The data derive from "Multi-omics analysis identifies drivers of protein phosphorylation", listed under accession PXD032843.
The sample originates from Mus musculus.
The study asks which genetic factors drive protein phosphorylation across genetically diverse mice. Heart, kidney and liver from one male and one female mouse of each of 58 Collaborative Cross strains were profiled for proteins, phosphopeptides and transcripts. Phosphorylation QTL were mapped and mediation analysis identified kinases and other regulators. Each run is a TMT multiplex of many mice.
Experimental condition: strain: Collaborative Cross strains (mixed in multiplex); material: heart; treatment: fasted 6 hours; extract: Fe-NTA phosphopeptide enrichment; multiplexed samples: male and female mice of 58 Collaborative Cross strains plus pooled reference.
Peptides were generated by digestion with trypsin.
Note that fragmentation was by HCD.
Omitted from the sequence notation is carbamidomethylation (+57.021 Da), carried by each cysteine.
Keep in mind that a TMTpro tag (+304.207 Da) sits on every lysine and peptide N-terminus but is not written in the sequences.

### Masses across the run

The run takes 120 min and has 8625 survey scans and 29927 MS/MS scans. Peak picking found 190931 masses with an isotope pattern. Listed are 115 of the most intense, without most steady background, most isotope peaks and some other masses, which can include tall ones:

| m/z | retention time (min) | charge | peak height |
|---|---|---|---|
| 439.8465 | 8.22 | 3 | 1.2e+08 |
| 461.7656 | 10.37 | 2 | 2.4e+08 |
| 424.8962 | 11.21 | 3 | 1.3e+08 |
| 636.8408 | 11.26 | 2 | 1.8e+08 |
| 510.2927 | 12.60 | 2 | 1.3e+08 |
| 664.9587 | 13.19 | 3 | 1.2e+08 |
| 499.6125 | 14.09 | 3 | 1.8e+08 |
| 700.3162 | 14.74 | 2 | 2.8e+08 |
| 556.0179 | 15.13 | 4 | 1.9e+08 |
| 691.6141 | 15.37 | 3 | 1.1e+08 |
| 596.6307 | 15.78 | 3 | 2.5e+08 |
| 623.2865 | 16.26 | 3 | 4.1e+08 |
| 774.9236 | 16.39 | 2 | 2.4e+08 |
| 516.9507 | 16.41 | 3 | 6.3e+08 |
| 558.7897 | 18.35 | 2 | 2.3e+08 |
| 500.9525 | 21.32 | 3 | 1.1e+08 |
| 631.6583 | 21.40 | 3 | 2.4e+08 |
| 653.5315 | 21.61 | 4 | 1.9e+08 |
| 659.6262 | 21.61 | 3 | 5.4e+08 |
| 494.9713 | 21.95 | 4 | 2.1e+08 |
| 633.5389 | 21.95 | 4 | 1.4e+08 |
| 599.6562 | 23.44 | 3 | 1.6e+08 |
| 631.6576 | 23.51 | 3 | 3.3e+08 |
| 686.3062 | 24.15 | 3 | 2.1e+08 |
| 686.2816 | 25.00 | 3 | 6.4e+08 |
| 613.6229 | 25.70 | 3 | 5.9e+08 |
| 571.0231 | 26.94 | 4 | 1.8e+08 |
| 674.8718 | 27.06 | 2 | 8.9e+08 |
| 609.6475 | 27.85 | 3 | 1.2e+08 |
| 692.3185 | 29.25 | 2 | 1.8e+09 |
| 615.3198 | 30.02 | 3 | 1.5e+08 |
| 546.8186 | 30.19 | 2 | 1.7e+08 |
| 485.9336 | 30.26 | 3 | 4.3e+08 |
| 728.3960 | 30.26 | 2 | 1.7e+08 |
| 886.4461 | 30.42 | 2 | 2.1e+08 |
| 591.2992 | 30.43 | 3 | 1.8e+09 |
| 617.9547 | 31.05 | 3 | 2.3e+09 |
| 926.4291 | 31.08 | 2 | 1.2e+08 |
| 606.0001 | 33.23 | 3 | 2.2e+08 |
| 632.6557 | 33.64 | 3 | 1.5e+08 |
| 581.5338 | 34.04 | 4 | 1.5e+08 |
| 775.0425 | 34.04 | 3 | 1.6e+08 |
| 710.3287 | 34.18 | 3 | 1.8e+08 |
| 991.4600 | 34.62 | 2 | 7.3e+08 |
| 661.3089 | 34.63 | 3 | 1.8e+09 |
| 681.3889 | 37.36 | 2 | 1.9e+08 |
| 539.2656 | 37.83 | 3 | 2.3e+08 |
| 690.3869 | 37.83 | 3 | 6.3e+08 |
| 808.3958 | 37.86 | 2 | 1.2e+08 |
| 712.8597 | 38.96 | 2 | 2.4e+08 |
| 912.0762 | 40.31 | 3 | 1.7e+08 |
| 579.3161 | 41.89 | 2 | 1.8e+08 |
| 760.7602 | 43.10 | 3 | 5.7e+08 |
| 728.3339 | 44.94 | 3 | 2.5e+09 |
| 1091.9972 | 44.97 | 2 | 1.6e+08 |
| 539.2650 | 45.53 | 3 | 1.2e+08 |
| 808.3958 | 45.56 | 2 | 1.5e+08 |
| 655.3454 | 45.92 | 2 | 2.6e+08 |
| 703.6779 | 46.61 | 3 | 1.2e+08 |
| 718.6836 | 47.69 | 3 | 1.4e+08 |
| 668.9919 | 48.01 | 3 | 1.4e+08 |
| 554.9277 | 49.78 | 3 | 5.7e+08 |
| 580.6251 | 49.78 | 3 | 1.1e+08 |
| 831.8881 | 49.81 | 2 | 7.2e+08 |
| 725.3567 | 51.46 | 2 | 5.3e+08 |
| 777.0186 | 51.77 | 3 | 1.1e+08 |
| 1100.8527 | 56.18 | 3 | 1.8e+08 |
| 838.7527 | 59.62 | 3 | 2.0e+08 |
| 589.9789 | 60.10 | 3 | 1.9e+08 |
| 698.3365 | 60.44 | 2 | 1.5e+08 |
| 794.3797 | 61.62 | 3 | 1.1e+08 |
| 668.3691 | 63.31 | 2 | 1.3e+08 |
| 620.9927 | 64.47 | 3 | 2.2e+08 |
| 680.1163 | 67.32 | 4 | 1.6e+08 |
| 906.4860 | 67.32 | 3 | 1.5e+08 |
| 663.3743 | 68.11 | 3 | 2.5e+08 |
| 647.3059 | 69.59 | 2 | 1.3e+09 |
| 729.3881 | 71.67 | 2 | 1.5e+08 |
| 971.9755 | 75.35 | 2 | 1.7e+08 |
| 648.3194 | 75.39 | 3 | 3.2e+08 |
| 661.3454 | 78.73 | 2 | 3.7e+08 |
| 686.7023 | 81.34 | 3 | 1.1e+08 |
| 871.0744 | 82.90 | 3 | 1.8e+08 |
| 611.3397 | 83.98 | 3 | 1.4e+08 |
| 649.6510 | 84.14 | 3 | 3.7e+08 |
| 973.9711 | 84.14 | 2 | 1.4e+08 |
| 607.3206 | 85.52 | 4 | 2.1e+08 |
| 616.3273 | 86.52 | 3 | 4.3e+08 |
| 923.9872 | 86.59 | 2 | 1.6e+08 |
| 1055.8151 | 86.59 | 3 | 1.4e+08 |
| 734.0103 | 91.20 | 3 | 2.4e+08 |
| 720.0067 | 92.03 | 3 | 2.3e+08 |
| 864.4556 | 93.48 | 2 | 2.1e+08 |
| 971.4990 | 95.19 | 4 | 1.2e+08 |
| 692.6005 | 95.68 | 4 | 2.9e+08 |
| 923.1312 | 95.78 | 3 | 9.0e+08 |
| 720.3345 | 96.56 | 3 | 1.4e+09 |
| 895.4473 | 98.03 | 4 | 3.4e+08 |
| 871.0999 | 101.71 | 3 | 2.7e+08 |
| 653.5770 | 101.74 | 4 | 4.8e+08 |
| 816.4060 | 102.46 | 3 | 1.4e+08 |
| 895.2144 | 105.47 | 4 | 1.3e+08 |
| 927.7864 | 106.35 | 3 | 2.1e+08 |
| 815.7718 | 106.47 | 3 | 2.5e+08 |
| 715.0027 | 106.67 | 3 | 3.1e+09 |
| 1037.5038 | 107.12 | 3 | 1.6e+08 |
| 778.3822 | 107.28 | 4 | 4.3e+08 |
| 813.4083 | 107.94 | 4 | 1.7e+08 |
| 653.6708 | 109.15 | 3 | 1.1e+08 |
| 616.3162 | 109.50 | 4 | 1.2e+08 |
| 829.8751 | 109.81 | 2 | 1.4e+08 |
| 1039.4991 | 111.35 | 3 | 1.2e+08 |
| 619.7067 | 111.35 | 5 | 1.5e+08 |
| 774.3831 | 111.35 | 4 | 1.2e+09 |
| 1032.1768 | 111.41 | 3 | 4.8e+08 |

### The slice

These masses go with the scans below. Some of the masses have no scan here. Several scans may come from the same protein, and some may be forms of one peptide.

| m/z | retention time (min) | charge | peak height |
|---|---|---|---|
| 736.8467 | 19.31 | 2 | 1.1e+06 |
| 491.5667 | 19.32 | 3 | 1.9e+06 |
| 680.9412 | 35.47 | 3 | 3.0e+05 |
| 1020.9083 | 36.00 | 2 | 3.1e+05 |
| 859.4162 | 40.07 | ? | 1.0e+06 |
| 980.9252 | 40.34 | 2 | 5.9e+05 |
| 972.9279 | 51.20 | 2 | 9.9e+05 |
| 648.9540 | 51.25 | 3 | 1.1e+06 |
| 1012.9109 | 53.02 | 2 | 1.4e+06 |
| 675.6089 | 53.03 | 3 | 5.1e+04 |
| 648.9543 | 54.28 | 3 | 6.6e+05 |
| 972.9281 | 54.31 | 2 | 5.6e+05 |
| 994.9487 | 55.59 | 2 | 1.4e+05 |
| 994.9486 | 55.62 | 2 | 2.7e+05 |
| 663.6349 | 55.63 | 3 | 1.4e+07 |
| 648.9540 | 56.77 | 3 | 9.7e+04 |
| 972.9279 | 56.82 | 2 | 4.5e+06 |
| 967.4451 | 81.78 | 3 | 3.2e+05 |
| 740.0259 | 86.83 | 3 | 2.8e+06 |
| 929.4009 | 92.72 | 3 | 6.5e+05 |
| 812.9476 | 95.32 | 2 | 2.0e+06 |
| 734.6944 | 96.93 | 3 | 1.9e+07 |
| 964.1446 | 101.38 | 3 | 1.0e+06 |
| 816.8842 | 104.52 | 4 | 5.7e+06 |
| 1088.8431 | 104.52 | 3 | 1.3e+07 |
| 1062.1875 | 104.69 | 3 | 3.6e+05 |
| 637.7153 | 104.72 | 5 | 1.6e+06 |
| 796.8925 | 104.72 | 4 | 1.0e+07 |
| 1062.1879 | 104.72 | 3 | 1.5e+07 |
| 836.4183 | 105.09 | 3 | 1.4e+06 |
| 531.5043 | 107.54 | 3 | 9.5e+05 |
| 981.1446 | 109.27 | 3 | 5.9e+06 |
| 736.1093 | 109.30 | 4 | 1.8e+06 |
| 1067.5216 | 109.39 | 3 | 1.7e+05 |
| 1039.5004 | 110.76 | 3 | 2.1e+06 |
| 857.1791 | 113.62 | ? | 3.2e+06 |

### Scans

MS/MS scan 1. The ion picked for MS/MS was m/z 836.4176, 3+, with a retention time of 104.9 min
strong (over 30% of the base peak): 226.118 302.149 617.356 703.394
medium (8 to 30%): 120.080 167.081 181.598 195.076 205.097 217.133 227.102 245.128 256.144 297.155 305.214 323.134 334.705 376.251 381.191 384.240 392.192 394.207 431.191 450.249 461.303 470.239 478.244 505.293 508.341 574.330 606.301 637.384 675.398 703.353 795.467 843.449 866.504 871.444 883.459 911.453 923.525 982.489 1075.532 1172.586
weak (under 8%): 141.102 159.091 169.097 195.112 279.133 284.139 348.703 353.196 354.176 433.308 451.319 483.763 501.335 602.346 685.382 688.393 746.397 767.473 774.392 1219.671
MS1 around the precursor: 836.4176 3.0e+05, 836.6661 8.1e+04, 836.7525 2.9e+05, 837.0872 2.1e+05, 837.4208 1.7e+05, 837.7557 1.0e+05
Possible peptides:
#1 GVSS[Phospho]PVAGPAQPPPWPQPAPW 80%
#2 GVS[Phospho]SPVAGPAQPPPWPQPAPW 5%
Localization is not certain.
Fragment matches (top candidate):
ion	m/z
y1	205.097
y2	302.149
y4	470.239
y9	1075.532
y10	1172.586
b2	461.303
b6	911.453
b7	982.489
y2-H2O	284.139
b4-H3PO4	617.356
a2	433.308
a6	883.459
internal AGP	226.118
internal PAQ	297.155
internal GPAQ	354.176
internal PPW	381.191
internal PAQP	394.207
internal PPPW	478.244
internal PPWPQ	606.301
internal PPPWPQ	703.353
imm W	159.091
cleaved tag	305.214

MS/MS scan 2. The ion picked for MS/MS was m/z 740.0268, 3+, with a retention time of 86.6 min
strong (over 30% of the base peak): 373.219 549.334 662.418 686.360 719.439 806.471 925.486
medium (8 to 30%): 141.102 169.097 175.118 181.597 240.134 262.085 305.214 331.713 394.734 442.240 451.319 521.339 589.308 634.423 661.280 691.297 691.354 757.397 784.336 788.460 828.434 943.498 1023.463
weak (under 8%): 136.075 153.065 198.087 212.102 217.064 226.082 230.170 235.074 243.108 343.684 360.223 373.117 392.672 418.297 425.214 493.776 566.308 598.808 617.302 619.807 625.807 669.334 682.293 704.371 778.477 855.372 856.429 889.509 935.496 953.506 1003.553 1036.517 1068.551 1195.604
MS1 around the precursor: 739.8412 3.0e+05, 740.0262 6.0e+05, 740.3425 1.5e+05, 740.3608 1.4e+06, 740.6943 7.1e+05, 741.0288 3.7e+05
Possible peptides:
#1 PFLGSM[Oxidation]NQPAAPFS[Phospho]PTR 99%
Fragment matches:
ion	m/z
y1	175.118
y3	373.219
y6	784.336
y6²⁺	392.672
y7	855.372
y9	1023.463
b2	549.334
b3	662.418
b4	719.439
b5	806.471
b6	953.506
b8	1195.604
y4-H3PO4	442.240
y5-H3PO4	589.308
y6-H3PO4	686.360
y6-H3PO4²⁺	343.684
y7-H3PO4	757.397
y8-H3PO4	828.434
y9-H3PO4	925.486
b5-H2O	788.460
b6-CH4SO	889.509
b6-H2O	935.496
b7-CH4SO	1003.553
a2	521.339
a3	634.423
a5	778.477
internal PA-CO	141.102
internal PA	169.097
internal SM[Oxidation]-H2O	217.064
internal SM[Oxidation]	235.074
internal PAA	240.134
internal NQ	243.108
internal M[Oxidation]N	262.085
cleaved tag	305.214

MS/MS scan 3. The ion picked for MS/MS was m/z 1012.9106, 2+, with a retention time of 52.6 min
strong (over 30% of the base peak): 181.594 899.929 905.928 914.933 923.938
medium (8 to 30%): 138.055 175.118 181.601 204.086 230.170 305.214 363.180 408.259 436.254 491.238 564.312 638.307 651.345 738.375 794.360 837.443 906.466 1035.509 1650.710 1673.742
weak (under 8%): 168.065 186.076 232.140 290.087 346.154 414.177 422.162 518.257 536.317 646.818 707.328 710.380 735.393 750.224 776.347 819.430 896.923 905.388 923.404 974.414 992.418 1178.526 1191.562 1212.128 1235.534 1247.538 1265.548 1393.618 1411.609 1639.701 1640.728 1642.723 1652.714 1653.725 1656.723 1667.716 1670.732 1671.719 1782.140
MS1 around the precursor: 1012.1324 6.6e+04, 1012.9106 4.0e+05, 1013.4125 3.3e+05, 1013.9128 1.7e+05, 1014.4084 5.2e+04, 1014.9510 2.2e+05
Possible peptides:
#1 MQSSVS[Phospho]ESS[Phospho]FQMGR 95%
Fragment matches:
ion	m/z
y1	175.118
y2	232.140
y3	363.180
y4	491.238
y5	638.307
b1	436.254
b2	564.312
b3	651.345
b4	738.375
b5	837.443
y3-NH3	346.154
y6-H3PO4	707.328
y7-H3PO4	794.360
y8-H3PO4	923.404
b5-H2O	819.430
b6-H3PO4	906.466
b7-H3PO4	1035.509
a1	408.259
a2	536.317
a4	710.380
cleaved tag	305.214

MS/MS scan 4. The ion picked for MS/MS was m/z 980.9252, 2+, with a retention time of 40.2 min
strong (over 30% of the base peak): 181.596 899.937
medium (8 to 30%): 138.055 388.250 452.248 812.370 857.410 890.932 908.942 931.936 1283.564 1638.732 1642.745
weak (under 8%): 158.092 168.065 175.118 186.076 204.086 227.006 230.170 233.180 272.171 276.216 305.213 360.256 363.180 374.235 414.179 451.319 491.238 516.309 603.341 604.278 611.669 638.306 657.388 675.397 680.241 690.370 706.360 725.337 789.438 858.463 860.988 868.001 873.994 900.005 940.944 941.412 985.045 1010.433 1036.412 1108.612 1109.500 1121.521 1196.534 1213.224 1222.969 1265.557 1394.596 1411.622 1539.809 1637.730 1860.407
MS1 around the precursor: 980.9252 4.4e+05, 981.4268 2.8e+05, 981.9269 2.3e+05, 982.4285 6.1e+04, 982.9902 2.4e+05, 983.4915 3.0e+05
Against scan 3, this peptide measures about 63.97 Da lighter. The peaks in common include that scan's y1, y3, y4 and y5.
Possible peptides:
#1 M[Oxidation]QSSVS[Phospho]ESSFQMGR 98%
Fragment matches:
ion	m/z
y1	175.118
y3	363.180
y4	491.238
y5	638.306
y6	725.337
y7	812.370
y8	941.412
b1	452.248
y1-NH3	158.092
y9-H3PO4	1010.433
y10-H3PO4	1109.500
y11-H3PO4	1196.534
y12-H3PO4	1283.564
y13-H3PO4	1411.622
b2-CH4SO	516.309
b3-CH4SO	603.341
b4-CH4SO	690.370
b5-CH4SO	789.438
precursor-H3PO4²⁺	931.936
cleaved tag	305.213

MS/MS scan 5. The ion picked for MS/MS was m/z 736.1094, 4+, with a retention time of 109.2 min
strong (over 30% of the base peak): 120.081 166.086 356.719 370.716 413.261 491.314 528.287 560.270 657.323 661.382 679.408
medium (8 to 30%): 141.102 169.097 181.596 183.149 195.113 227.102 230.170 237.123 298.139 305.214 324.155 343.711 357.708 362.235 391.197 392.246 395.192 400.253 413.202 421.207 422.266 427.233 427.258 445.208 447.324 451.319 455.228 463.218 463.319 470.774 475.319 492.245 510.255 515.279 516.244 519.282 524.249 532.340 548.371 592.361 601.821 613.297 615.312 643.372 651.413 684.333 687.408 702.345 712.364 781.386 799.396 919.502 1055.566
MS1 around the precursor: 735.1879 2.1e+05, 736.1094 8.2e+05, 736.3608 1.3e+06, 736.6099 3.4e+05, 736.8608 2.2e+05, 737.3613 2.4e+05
Possible peptides:
#1 SVTS[Phospho]PISDFPAPPPYSAVSPPPEAF 65%
#2 SVTSPISDFPAPPPYSAVS[Phospho]PPPEAF 15%
Localization is not certain.
Fragment matches (top candidate):
ion	m/z
y1	166.086
y2	237.123
y4	463.218
y5	560.270
y6	657.323
b1	392.246
b2	491.314
b3	592.361
y4-H2O	445.208
b4-H3PO4	661.382
a2	463.319
internal PEA	298.139
internal PPE	324.155
internal PPEA	395.192
internal PISD	413.202
internal YSAV	421.207
internal PPPY	455.228
internal PPPEA	492.245
internal PPYSA	516.244
internal PPPYSA	613.297
internal PPYSAV	615.312
imm F	120.081
cleaved tag	305.214

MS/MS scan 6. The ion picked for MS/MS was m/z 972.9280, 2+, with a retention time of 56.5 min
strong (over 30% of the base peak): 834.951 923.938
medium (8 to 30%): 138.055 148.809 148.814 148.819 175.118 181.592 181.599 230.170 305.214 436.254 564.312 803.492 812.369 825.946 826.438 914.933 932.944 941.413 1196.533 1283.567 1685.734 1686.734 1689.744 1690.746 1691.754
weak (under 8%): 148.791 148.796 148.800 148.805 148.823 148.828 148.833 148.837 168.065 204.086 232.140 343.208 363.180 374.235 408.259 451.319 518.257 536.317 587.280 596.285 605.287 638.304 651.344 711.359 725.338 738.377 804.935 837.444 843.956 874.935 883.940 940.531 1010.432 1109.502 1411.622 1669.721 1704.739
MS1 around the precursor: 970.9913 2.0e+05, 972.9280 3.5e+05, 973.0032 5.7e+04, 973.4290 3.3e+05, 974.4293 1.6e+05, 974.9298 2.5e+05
Against scan 3, the neutral mass is about 79.97 Da lighter. The peaks in common include scan 3's b2, b3, b4, b5, y1, y2, y3 and y5.
Possible peptides:
#1 MQSSVS[Phospho]ESSFQMGR 99%
Fragment matches:
ion	m/z
y1	175.118
y2	232.140
y3	363.180
y5	638.304
y6	725.338
y7	812.369
y8	941.413
b1	436.254
b2	564.312
b3	651.344
b4	738.377
b5	837.444
y9-H3PO4	1010.432
y10-H3PO4	1109.502
y11-H3PO4	1196.533
y12-H3PO4	1283.567
y13-H3PO4	1411.622
a1	408.259
a2	536.317
precursor-H3PO4²⁺	923.938
cleaved tag	305.214

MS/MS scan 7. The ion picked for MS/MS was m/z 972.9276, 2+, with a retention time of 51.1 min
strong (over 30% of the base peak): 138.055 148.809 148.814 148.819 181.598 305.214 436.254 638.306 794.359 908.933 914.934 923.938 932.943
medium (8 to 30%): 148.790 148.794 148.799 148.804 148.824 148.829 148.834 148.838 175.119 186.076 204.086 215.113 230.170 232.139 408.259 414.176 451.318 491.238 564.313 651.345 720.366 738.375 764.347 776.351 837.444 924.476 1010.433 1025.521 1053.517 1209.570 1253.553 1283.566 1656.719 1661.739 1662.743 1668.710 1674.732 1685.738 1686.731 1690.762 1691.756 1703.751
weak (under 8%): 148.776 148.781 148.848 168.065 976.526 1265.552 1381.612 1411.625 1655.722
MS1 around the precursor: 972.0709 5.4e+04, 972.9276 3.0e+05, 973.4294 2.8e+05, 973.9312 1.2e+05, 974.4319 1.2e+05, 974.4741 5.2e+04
The same precursor as scan 6, but 5 min earlier. A modification may sit on another residue here, which would move the fragments between the two sites. Shared peaks include scan 6's b1, b2, b3, b4, b5, y1, y2 and y5.
Possible peptides:
#1 MQSSVSESS[Phospho]FQMGR 65%
#2 MQSSVSES[Phospho]SFQMGR 30%
Localization is not certain.
Fragment matches (top candidate):
ion	m/z
y1	175.119
y2	232.139
y4	491.238
y5	638.306
b1	436.254
b2	564.313
b3	651.345
b4	738.375
b5	837.444
b6	924.476
b7	1053.517
y2-NH3	215.113
y7-H3PO4	794.359
y9-H3PO4	1010.433
y12-H3PO4	1283.566
y13-H3PO4	1411.625
b4-H2O	720.366
b9-H3PO4	1209.570
a1	408.259
a7	1025.521
precursor-H3PO4²⁺	923.938
cleaved tag	305.214

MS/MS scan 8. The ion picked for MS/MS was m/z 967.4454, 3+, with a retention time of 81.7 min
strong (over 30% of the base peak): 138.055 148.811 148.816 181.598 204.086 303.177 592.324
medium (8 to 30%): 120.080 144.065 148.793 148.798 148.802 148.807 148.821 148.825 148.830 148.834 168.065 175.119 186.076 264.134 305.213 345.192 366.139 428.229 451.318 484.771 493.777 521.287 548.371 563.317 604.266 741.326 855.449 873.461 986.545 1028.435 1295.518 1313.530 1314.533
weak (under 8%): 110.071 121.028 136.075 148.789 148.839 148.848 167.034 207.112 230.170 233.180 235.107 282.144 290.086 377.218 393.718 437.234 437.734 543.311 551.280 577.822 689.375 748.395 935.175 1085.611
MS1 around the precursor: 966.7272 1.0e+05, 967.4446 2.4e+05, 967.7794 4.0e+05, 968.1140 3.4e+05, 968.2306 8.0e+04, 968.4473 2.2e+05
Possible peptides:
#1 SEAPPSLVS[Phospho]FAVSSEGTEHGEDQR 50%
#2 SEAPPSLVSFAVS[Phospho]SEGTEHGEDQR 20%
#3 SEAPPSLVSFAVSS[Phospho]EGTEHGEDQR 15%
Localization is not certain.
Fragment matches (top candidate):
ion	m/z
y1	175.119
y2	303.177
y5	604.266
y6	741.326
y9	1028.435
b2	521.287
b3	592.324
b4	689.375
b6	873.461
b7	986.545
b8	1085.611
y12-H2O	1313.530
b6-H2O	855.449
internal PPS-H2O	264.134
internal PPS	282.144
imm H	110.071
imm F	120.080
cleaved tag	305.213
y12-H2O iso1	1314.533

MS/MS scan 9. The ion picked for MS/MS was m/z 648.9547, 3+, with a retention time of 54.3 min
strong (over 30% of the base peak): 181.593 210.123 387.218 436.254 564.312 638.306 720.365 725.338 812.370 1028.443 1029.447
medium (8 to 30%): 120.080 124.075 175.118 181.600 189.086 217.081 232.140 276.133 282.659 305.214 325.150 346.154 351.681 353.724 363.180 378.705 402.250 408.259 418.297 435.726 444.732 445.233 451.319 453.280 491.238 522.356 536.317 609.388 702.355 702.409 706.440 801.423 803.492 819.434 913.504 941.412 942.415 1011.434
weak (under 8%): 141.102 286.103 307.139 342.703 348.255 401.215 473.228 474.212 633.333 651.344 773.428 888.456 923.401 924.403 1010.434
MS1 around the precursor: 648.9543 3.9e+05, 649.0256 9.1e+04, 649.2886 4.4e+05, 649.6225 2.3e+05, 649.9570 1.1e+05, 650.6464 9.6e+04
Same neutral mass as scan 6, in a different charge state, but 2 min earlier. A modification may sit on another residue here, which would move the fragments between the two sites. The peaks in common include that scan's b3, y1, y2, y3, y5, y6, y7 and y8.
Possible peptides:
#1 MQSS[Phospho]VSESSFQMGR 90%
#2 MQS[Phospho]SVSESSFQMGR 10%
Localization is not certain.
Fragment matches (top candidate):
ion	m/z
y1	175.118
y2	232.140
y3	363.180
y4	491.238
y5	638.306
y6	725.338
y7	812.370
y8	941.412
y9	1028.443
b1	436.254
b2	564.312
b3	651.344
y3-NH3	346.154
y4-H2O	473.228
y4-NH3	474.212
y8-H2O	923.401
y9-H2O	1010.434
b3-H2O	633.333
b4-H3PO4	720.365
b5-H3PO4	819.434
a1	408.259
a2	536.317
internal SE-CO	189.086
internal SE	217.081
internal FQ	276.133
imm F	120.080
cleaved tag	305.214
y8-H2O iso1	924.403
y8 iso1	942.415
y9 iso1	1029.447

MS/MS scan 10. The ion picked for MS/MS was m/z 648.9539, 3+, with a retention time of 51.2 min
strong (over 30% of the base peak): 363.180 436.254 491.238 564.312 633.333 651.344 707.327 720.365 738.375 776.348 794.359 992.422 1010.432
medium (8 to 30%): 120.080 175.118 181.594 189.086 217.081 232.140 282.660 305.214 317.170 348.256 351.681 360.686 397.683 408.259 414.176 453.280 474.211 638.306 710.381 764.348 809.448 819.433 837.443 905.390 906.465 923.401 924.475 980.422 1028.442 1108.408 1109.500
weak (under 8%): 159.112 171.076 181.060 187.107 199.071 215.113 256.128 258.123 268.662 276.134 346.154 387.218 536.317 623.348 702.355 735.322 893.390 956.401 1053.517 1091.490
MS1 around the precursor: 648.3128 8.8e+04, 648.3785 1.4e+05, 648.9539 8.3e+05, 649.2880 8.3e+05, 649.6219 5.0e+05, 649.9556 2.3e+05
Same neutral mass as scan 6, at another charge, but 5 min earlier. A modification may sit on another residue here, which would move the fragments between the two sites. Recurring here: that scan's b2, b3, b4, b5, y1, y2, y3 and y5.
Possible peptides:
#1 MQSSVSESS[Phospho]FQMGR 95%
Fragment matches:
ion	m/z
y1	175.118
y2	232.140
y3	363.180
y4	491.238
y5	638.306
y9	1108.408
b1	436.254
b2	564.312
b3	651.344
b4	738.375
b5	837.443
b6	924.475
b7	1053.517
y2-NH3	215.113
y3-NH3	346.154
y4-NH3	474.211
y6-H3PO4	707.327
y7-H3PO4	794.359
y7-H3PO4²⁺	397.683
y8-H3PO4	923.401
y9-H3PO4	1010.432
y10-H3PO4	1109.500
b3-H2O	633.333
b4-H2O	720.365
b5-H2O	819.433
b6-H2O	906.465
a1	408.259
a2	536.317
a3	623.348
a4	710.381
a5	809.448
internal SV-CO	159.112
internal SV	187.107
internal SE-CO	189.086
internal SE-H2O	199.071
internal SE	217.081
internal FQ	276.134
imm F	120.080
cleaved tag	305.214

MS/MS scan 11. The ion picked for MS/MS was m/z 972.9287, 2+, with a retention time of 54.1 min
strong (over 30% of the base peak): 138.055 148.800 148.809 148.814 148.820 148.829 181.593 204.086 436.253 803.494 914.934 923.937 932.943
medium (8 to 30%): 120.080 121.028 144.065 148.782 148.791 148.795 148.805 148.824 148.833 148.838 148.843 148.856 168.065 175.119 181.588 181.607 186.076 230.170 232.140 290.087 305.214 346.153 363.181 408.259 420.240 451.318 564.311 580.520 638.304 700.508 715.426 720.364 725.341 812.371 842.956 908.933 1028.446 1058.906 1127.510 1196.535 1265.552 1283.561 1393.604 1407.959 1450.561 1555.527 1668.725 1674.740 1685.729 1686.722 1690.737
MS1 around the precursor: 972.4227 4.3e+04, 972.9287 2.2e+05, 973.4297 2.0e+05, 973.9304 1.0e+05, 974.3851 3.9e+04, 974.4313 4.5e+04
Same neutral mass as scan 9, at another charge and at about the same time. The peaks in common include that scan's b2, y1, y2, y3, y5, y6, y7 and y9.
Possible peptides:
#1 MQSS[Phospho]VSESSFQMGR 90%
#2 MQS[Phospho]SVSESSFQMGR 5%
Localization is not certain.
Fragment matches (top candidate):
ion	m/z
y1	175.119
y2	232.140
y3	363.181
y5	638.304
y6	725.341
y7	812.371
y9	1028.446
y10	1127.510
b1	436.253
b2	564.311
y3-NH3	346.153
y11-H3PO4	1196.535
y12-H3PO4	1283.561
b4-H3PO4	720.364
a1	408.259
precursor-H3PO4²⁺	923.937
imm F	120.080
cleaved tag	305.214

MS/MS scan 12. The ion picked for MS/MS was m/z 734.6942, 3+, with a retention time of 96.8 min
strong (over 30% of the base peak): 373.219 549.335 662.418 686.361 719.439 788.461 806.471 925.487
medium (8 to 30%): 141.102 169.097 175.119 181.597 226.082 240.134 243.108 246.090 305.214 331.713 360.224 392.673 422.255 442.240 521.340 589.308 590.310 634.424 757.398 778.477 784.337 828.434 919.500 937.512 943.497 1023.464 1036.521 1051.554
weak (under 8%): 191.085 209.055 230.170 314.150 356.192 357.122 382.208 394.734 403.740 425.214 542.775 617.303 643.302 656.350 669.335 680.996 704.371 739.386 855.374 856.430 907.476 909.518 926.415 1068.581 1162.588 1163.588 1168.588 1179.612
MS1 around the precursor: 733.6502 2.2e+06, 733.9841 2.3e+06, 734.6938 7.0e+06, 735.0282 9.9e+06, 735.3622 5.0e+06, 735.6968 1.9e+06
Compared with scan 2, this peptide measures about 16.00 Da lighter. Recurring here: scan 2's b4, b5, y1, y3, y6, y6²⁺, y7 and y9. Shifted by that mass: that scan's b6 to 937.512, b8 to 1179.612.
Possible peptides:
#1 PFLGSMNQPAAPFS[Phospho]PTR 99%
Fragment matches:
ion	m/z
y1	175.119
y3	373.219
y6	784.337
y6²⁺	392.673
y7	855.374
y8	926.415
y9	1023.464
b2	549.335
b3	662.418
b4	719.439
b5	806.471
b6	937.512
b7	1051.554
b8	1179.612
y3-NH3	356.192
y4-H3PO4	442.240
y5-H3PO4	589.308
y6-H3PO4	686.361
y7-H3PO4	757.398
y8-H3PO4	828.434
y9-H3PO4	925.487
b5-H2O	788.461
b6-H2O	919.500
b8-NH3	1162.588
a2	521.340
a3	634.424
a5	778.477
a6	909.518
internal PA-CO	141.102
internal PA	169.097
internal PAA	240.134
internal NQ	243.108
internal MN	246.090
cleaved tag	305.214
b8-NH3 iso1	1163.588

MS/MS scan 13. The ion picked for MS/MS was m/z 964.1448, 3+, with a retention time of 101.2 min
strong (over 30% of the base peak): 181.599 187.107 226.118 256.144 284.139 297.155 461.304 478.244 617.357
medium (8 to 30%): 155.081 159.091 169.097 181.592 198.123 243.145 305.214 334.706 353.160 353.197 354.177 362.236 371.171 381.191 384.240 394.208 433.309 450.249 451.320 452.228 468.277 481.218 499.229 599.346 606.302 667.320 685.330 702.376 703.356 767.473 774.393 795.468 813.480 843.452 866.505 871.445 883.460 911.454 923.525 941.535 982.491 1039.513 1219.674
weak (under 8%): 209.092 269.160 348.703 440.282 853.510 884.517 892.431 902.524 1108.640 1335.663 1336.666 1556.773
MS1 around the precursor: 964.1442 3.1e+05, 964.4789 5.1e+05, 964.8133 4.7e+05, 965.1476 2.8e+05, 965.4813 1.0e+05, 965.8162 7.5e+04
Possible peptides:
#1 GVSS[Phospho]PVAGPAQPPPWPQPAPWSQPA 85%
#2 GVS[Phospho]SPVAGPAQPPPWPQPAPWSQPA 5%
Localization is not certain.
Fragment matches (top candidate):
ion	m/z
y2	187.107
y6	685.330
b1	362.236
b2	461.304
b6	911.454
b7	982.491
b8	1039.513
b11	1335.663
y2-H2O	169.097
y3-H2O	297.155
y6-H2O	667.320
b4-H3PO4	617.357
b6-H3PO4	813.480
b7-H3PO4	884.517
b8-H3PO4	941.535
a2	433.309
a6	883.460
internal AGP	226.118
internal PWS-H2O	353.160
internal GPAQ	354.177
internal PWS	371.171
internal PPW	381.191
internal PAQP	394.208
internal PAPW	452.228
internal PPPW	478.244
internal PWSQ	499.229
internal PPWPQ	606.302
internal PPPWPQ	703.356
imm W	159.091
cleaved tag	305.214
b11 iso1	1336.666

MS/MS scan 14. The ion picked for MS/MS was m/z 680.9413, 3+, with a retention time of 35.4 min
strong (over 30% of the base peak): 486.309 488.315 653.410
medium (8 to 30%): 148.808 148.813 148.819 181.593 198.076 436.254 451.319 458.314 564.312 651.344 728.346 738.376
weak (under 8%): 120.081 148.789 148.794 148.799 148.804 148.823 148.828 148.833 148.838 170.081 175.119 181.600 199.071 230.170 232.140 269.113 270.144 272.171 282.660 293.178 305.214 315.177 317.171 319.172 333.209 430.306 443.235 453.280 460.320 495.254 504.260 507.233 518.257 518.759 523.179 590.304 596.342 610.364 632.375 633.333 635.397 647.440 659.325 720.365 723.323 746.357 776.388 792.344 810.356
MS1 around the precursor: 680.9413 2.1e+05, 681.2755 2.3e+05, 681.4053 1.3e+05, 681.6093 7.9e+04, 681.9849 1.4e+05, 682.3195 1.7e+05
Against scan 3, the neutral mass is about 16.00 Da heavier. Recurring here: that scan's b1, b2, b3, b4, y1 and y2. Moved by the same mass: that scan's y4 to 507.233.
Possible peptides:
#1 MQSSVS[Phospho]ESS[Phospho]FQM[Oxidation]GR 65%
#2 MQSSVS[Phospho]ES[Phospho]SFQM[Oxidation]GR 25%
Localization is not certain.
Fragment matches (top candidate):
ion	m/z
y1	175.119
y2	232.140
y4	507.233
b1	436.254
b2	564.312
b3	651.344
b4	738.376
y3-CH4SO	315.177
y4-CH4SO	443.235
y5-CH4SO	590.304
y6-H3PO4	723.323
y7-H3PO4	810.356
b3-H2O	633.333
b4-H2O	720.365
imm F	120.081
cleaved tag	305.214

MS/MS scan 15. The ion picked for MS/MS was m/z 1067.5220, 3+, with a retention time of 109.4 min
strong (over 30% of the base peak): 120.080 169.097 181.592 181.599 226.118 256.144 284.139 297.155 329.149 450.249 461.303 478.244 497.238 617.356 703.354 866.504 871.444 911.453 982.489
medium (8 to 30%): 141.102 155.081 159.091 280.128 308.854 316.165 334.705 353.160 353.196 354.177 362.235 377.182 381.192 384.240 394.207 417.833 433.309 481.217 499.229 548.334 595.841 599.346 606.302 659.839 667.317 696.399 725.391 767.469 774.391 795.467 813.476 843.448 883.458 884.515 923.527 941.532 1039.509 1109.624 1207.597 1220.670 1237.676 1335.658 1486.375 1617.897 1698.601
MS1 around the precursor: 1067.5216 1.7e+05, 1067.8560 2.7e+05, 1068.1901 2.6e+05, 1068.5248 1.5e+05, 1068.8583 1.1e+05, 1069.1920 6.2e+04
Relative to scan 13, the neutral mass is about 310.13 Da heavier. Recurring here: scan 13's b1, b2, b6, b7, b8 and b11. Shifted by that mass: scan 13's y2 to 497.238 (y4 here).
Possible peptides:
#1 GVSS[Phospho]PVAGPAQPPPWPQPAPWSQPAFY 90%
Fragment matches:
ion	m/z
y2	329.149
y4	497.238
b1	362.235
b2	461.303
b3	548.334
b6	911.453
b7	982.489
b8	1039.509
b10	1207.597
b11	1335.658
b4-H3PO4	617.356
b6-H3PO4	813.476
b7-H3PO4	884.515
b8-H3PO4	941.532
b10-H3PO4	1109.624
b11-H3PO4	1237.676
a2	433.309
a6	883.458
internal AGP	226.118
internal PAQ	297.155
internal PAF	316.165
internal GPAQ	354.177
internal PPW	381.192
internal PAQP	394.207
internal PPPW	478.244
internal PWSQ	499.229
internal PPWPQ	606.302
internal PAPWSQ	667.317
internal PPPWPQ	703.354
imm F	120.080
imm W	159.091

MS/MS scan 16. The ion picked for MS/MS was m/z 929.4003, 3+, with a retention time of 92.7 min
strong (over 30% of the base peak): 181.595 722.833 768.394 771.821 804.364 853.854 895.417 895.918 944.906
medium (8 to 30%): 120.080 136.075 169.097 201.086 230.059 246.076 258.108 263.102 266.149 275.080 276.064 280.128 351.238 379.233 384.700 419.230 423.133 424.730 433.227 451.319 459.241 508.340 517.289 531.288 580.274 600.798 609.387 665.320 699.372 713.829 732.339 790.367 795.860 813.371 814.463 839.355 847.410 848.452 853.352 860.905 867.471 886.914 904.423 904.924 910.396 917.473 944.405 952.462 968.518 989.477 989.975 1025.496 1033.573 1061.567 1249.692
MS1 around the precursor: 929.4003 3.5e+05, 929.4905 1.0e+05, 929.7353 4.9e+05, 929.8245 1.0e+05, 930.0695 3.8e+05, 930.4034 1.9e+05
Possible peptides:
#1 RGTGGDS[Phospho]GPEEDYLSLGAEACNF 90%
Fragment matches:
ion	m/z
y2	280.128
b6	848.452
b6²⁺	424.730
b12²⁺	771.821
b13²⁺	853.352
y2-NH3	263.102
y3-NH3	423.133
b7-H3PO4	917.473
b7-H3PO4²⁺	459.241
b10-H3PO4²⁺	600.798
b11-H3PO4²⁺	665.320
b12-H3PO4²⁺	722.833
b13-H3PO4²⁺	804.364
b14-H3PO4²⁺	860.905
b15-H3PO4²⁺	904.423
b15-H2O²⁺	944.405
b15-NH3²⁺	944.906
b17-H3PO4²⁺	989.477
internal GAE	258.108
imm F	120.080
imm Y	136.075
b13²⁺ iso1	853.854
b15-H3PO4²⁺ iso1	904.924
b17-H3PO4²⁺ iso1	989.975

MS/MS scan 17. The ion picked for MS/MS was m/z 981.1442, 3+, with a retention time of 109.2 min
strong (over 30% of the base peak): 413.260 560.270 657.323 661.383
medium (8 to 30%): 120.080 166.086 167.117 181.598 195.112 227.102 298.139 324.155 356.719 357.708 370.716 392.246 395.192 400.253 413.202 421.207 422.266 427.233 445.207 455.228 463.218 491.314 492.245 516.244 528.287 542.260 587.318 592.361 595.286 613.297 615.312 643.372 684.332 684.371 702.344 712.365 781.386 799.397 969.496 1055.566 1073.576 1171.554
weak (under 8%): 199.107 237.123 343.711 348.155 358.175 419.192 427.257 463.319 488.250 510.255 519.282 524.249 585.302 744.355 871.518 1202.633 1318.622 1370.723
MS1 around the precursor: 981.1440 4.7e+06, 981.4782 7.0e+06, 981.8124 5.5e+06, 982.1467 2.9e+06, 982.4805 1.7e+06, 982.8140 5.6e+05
Possible peptides:
#1 SVTS[Phospho]PISDFPAPPPYSAVSPPPEAF 98%
Fragment matches:
ion	m/z
y1	166.086
y2	237.123
y4	463.218
y5	560.270
y6	657.323
y7	744.355
b1	392.246
b2	491.314
b3	592.361
b6	969.496
b8	1171.554
b9	1318.622
y3-H2O	348.155
y4-H2O	445.207
y5-H2O	542.260
b4-H3PO4	661.383
b6-H3PO4	871.518
b8-H3PO4	1073.576
a2	463.319
internal PP-CO	167.117
internal PP	195.112
internal PE-CO	199.107
internal PE	227.102
internal PEA	298.139
internal PPE	324.155
internal PPY	358.175
internal PPEA	395.192
internal PISD	413.202
internal PYSA	419.192
internal YSAV	421.207
internal PPPY	455.228
internal PPPEA	492.245
internal PPYSA	516.244
internal PPPYSA	613.297
internal PPYSAV	615.312
imm F	120.080

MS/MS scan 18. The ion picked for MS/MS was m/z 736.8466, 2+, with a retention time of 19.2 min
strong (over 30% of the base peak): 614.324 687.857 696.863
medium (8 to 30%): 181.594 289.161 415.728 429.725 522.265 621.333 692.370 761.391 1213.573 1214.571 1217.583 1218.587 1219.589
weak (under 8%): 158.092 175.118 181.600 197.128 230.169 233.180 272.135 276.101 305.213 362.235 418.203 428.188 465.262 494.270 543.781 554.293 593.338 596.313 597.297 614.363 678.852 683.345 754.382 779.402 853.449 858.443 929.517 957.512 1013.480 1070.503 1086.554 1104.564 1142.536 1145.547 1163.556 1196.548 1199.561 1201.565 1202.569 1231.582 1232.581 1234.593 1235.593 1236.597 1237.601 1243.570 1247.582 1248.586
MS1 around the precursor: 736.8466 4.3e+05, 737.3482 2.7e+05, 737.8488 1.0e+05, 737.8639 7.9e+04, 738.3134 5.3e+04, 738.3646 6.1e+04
Possible peptides:
#1 GCVAS[Phospho]PVEGGR 99%
Fragment matches:
ion	m/z
y1	175.118
y3	289.161
y4	418.203
y6	614.324
b1	362.235
b2	522.265
b3	621.333
b4	692.370
y1-NH3	158.092
y3-NH3	272.135
y6-H2O	596.313
y6-NH3	597.297
y7-H3PO4	683.345
y8-H3PO4	754.382
y9-H3PO4	853.449
y10-H3PO4	1013.480
b5-H3PO4	761.391
b6-H3PO4	858.443
b7-H3PO4	957.512
b8-H3PO4	1086.554
a2	494.270
a3	593.338
precursor-H3PO4²⁺	687.857
internal PV	197.128
cleaved tag	305.213

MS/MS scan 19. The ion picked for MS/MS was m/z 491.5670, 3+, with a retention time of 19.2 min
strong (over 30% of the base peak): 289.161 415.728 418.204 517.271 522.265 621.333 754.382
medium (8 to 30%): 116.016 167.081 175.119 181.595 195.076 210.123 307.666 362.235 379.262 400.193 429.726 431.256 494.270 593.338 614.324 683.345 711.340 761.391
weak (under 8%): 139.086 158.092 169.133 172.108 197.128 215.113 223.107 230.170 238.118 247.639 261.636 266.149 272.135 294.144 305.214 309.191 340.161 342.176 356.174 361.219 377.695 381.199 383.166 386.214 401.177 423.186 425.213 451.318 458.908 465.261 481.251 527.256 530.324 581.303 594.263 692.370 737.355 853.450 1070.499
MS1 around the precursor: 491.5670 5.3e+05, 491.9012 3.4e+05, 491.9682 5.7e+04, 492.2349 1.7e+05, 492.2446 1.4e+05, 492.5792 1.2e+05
The same neutral mass as scan 18, at another charge and at about the same time. The peaks in common include scan 18's b1, b2, b3, b4, y1, y3, y4 and y6.
Possible peptides:
#1 GCVAS[Phospho]PVEGGR 99%
Fragment matches:
ion	m/z
y1	175.119
y3	289.161
y4	418.204
y5	517.271
y6	614.324
y6²⁺	307.666
b1	362.235
b2	522.265
b3	621.333
b4	692.370
y1-NH3	158.092
y2-NH3	215.113
y3-NH3	272.135
y4-H2O	400.193
y4-NH3	401.177
y7-H3PO4	683.345
y7-H3PO4²⁺	342.176
y8-H3PO4	754.382
y8-H3PO4²⁺	377.695
y9-H3PO4	853.450
b5-H3PO4	761.391
a2	494.270
a3	593.338
precursor-H3PO4³⁺	458.908
internal PV-CO	169.133
internal PV	197.128
cleaved tag	305.214

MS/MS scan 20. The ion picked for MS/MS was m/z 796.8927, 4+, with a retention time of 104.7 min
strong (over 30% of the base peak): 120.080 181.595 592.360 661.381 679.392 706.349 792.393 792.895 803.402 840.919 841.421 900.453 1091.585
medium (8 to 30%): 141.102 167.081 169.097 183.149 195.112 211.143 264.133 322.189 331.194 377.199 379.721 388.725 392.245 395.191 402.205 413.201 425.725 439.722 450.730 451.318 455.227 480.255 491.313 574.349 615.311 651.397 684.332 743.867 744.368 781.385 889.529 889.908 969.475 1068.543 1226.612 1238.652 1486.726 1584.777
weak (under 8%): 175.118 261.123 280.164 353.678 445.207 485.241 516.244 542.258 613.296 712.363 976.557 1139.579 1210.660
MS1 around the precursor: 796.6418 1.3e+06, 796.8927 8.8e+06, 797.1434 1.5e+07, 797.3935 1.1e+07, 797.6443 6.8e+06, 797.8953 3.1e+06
Relative to scan 17, the neutral mass is about 243.13 Da heavier. Recurring here: scan 17's b1, b2 and b3. Moved by the same mass: scan 17's y2 to 480.255 (y4 here), y4 to 706.349 (y6 here), y5 to 803.402 (y7 here), y6 to 900.453 (y8 here).
Possible peptides:
#1 SVTSPISDFPAPPPYSAVS[Phospho]PPPEAFSR 99%
Fragment matches:
ion	m/z
y1	175.118
y4	480.255
y6	706.349
y6²⁺	353.678
y7	803.402
y7²⁺	402.205
y8	900.453
y8²⁺	450.730
y16²⁺	889.908
b1	392.245
b2	491.313
b3	592.360
b4	679.392
b6	889.529
b7	976.557
b8	1091.585
b9	1238.652
y9-H3PO4	969.475
y9-H3PO4²⁺	485.241
y10-H3PO4	1068.543
y11-H3PO4	1139.579
y12-H3PO4	1226.612
y14-H3PO4	1486.726
y14-H3PO4²⁺	743.867
y16-H3PO4²⁺	840.919
b3-H2O	574.349
b4-H2O	661.381
a4	651.397
a9	1210.660
precursor-H2O⁴⁺	792.393
internal PA-CO	141.102
internal PA	169.097
internal PI-CO	183.149
internal PP	195.112
internal PI	211.143
internal PY	261.123
internal PPEA	395.191
internal PISD	413.201
internal PPYS	445.207
internal PPPY	455.227
internal PPYSA	516.244
internal PPPYS	542.258
internal PPPYSA	613.296
internal PPYSAV	615.311
imm F	120.080
y14-H3PO4²⁺ iso1	744.368
y16-H3PO4²⁺ iso1	841.421

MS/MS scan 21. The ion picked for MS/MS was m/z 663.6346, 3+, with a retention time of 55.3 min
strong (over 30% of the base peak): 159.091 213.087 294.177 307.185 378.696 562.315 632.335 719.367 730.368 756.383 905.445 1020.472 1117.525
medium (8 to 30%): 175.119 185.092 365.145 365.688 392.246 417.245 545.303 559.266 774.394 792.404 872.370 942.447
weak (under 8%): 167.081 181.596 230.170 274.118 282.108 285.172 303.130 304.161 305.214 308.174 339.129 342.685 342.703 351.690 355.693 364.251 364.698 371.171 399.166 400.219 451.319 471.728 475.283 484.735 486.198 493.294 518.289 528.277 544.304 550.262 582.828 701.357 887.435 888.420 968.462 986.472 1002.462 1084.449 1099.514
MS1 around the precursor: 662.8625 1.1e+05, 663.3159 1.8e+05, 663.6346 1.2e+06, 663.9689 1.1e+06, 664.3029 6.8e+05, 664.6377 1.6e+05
Possible peptides:
#1 STS[Phospho]PDPDWSSQLER 98%
Fragment matches:
ion	m/z
y1	175.119
y2	304.161
y3	417.245
y4	545.303
y5	632.335
y6	719.367
y7	905.445
y8	1020.472
y9	1117.525
y9²⁺	559.266
b1	392.246
b2	493.294
b5	872.370
b7	1084.449
y3-NH3	400.219
y4-NH3	528.277
y6-H2O	701.357
y7-H2O	887.435
y7-NH3	888.420
y8-H2O	1002.462
y9-H2O	1099.514
y9-H2O²⁺	550.262
b2-H2O	475.283
b3-H3PO4	562.315
b5-H3PO4	774.394
b7-H3PO4	986.472
a1	364.251
internal PD-CO	185.092
internal PD	213.087
internal WS	274.118
internal SSQ	303.130
internal PDW	399.166
internal PDWS	486.198
imm W	159.091
cleaved tag	305.214

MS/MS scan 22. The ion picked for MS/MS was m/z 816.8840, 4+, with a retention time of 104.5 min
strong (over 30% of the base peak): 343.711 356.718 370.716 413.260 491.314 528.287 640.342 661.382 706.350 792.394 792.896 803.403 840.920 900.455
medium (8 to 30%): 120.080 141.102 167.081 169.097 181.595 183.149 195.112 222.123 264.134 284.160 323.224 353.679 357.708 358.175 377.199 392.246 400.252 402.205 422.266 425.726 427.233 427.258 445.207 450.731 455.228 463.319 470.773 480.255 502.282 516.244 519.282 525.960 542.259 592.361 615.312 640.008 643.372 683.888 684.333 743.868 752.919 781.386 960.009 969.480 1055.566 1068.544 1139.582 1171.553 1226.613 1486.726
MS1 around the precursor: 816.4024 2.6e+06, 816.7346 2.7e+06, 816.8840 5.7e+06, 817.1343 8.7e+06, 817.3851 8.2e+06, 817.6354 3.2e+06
Compared with scan 20, the neutral mass is about 79.97 Da heavier. Recurring here: that scan's b3, y4, y6, y6²⁺, y7, y7²⁺, y8 and y8²⁺. Shifted by that mass: that scan's b8 to 1171.553.
Possible peptides:
#1 SVTS[Phospho]PISDFPAPPPYSAVS[Phospho]PPPEAFSR 85%
#2 SVTSPIS[Phospho]DFPAPPPYSAVS[Phospho]PPPEAFSR 10%
Localization is not certain.
Fragment matches (top candidate):
ion	m/z
y4	480.255
y6	706.350
y6²⁺	353.679
y7	803.403
y7²⁺	402.205
y8	900.455
y8²⁺	450.731
b1	392.246
b2	491.314
b3	592.361
b8	1171.553
y10-H3PO4	1068.544
y11-H3PO4	1139.582
y12-H3PO4	1226.613
y14-H3PO4²⁺	743.868
y16-H3PO4²⁺	840.920
b4-H3PO4	661.382
a2	463.319
precursor-H3PO4⁴⁺	792.394
internal PA-CO	141.102
internal PA	169.097
internal PP	195.112
internal PPY	358.175
internal PPYS	445.207
internal PPPY	455.228
internal PPYSA	516.244
internal PPPYS	542.259
internal PPYSAV	615.312
imm F	120.080

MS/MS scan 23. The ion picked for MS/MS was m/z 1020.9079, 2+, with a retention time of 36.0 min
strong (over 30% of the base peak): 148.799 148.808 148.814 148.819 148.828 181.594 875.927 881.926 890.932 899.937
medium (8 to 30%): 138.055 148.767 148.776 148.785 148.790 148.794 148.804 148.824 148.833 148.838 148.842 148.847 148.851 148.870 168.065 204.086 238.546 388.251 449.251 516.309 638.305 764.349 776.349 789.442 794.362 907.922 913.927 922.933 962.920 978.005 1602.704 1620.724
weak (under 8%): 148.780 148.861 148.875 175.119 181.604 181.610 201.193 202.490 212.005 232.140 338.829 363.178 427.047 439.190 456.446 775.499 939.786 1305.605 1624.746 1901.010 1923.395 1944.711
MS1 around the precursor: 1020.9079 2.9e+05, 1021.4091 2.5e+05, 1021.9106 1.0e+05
Possible peptides:
#1 M[Oxidation]QS[Phospho]SVSESS[Phospho]FQMGR 25%
#2 M[Oxidation]QS[Phospho]SVSES[Phospho]SFQMGR 20%
#3 M[Oxidation]QSS[Phospho]VSESS[Phospho]FQMGR 15%
#4 M[Oxidation]QSS[Phospho]VSES[Phospho]SFQMGR 15%
Localization is not certain.
Fragment matches (top candidate):
ion	m/z
y1	175.119
y2	232.140
y3	363.178
y5	638.305
y7-H3PO4	794.362
b2-CH4SO	516.309

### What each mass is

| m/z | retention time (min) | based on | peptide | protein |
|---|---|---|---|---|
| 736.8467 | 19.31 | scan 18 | GCVAS[Phospho]PVEGGR | Synpo2 |
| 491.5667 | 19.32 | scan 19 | GCVAS[Phospho]PVEGGR | Synpo2 |
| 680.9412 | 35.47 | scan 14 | MQSSVS[Phospho]ESS[Phospho]FQM[Oxidation]GR (site uncertain) | Synpo2 |
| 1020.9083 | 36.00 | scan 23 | M[Oxidation]QS[Phospho]SVSESS[Phospho]FQMGR (only a guess) | Synpo2, if the peptide is right |
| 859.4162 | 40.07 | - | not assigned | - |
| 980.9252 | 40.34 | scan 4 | M[Oxidation]QSSVS[Phospho]ESSFQMGR | Synpo2 |
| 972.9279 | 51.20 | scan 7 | MQSSVSESS[Phospho]FQMGR (site uncertain) | Synpo2 |
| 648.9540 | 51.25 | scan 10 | MQSSVSESS[Phospho]FQMGR | Synpo2 |
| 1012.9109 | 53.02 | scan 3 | MQSSVS[Phospho]ESS[Phospho]FQMGR | Synpo2 |
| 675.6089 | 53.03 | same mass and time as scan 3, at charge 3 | MQSSVS[Phospho]ESS[Phospho]FQMGR | Synpo2 |
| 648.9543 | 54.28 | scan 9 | MQSS[Phospho]VSESSFQMGR (site uncertain) | Synpo2 |
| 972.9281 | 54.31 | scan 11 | MQSS[Phospho]VSESSFQMGR (site uncertain) | Synpo2 |
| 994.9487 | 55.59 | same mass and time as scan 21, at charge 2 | STS[Phospho]PDPDWSSQLER | Synpo2 |
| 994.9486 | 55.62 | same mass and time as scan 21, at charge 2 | STS[Phospho]PDPDWSSQLER | Synpo2 |
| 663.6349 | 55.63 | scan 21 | STS[Phospho]PDPDWSSQLER | Synpo2 |
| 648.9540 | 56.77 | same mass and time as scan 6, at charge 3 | MQSSVS[Phospho]ESSFQMGR | Synpo2 |
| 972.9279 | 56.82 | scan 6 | MQSSVS[Phospho]ESSFQMGR | Synpo2 |
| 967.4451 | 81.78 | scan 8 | SEAPPSLVS[Phospho]FAVSSEGTEHGEDQR (site uncertain) | Synpo2 |
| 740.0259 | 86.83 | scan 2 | PFLGSM[Oxidation]NQPAAPFS[Phospho]PTR | Synpo2 |
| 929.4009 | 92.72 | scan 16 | RGTGGDS[Phospho]GPEEDYLSLGAEACNF | Synpo2 |
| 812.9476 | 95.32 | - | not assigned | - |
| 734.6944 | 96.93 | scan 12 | PFLGSMNQPAAPFS[Phospho]PTR | Synpo2 |
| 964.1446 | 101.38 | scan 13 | GVSS[Phospho]PVAGPAQPPPWPQPAPWSQPA (site uncertain) | Synpo2 |
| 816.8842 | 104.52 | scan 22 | SVTS[Phospho]PISDFPAPPPYSAVS[Phospho]PPPEAFSR (site uncertain) | Synpo2 |
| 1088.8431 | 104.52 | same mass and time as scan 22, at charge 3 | SVTS[Phospho]PISDFPAPPPYSAVS[Phospho]PPPEAFSR (site uncertain) | Synpo2 |
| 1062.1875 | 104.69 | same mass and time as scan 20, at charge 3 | SVTSPISDFPAPPPYSAVS[Phospho]PPPEAFSR | Synpo2 |
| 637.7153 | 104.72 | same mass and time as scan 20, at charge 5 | SVTSPISDFPAPPPYSAVS[Phospho]PPPEAFSR | Synpo2 |
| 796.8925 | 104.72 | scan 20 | SVTSPISDFPAPPPYSAVS[Phospho]PPPEAFSR | Synpo2 |
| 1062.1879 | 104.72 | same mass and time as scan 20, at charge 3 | SVTSPISDFPAPPPYSAVS[Phospho]PPPEAFSR | Synpo2 |
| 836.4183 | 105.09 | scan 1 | GVSS[Phospho]PVAGPAQPPPWPQPAPW (site uncertain) | Synpo2 |
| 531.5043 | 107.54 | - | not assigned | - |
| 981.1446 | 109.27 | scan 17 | SVTS[Phospho]PISDFPAPPPYSAVSPPPEAF | Synpo2 |
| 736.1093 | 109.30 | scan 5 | SVTS[Phospho]PISDFPAPPPYSAVSPPPEAF (uncertain) | Synpo2, if the peptide is right |
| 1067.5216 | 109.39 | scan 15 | GVSS[Phospho]PVAGPAQPPPWPQPAPWSQPAFY | Synpo2 |
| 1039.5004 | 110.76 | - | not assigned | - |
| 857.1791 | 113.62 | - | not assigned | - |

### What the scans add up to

- Scans 1, 2, 3, 4, 6, 7, 8, 9, 10, 11, 12, 13, 14, 15, 16, 17, 18, 19, 20, 21 and 22: 11 peptides of Synaptopodin-2 (Synpo2, Q91YE8). These scans cover residues 218-231, 296-330, 538-551, 583-653 and 713-735 of its 1087 residues. Scans 5 and 23 may belong here too.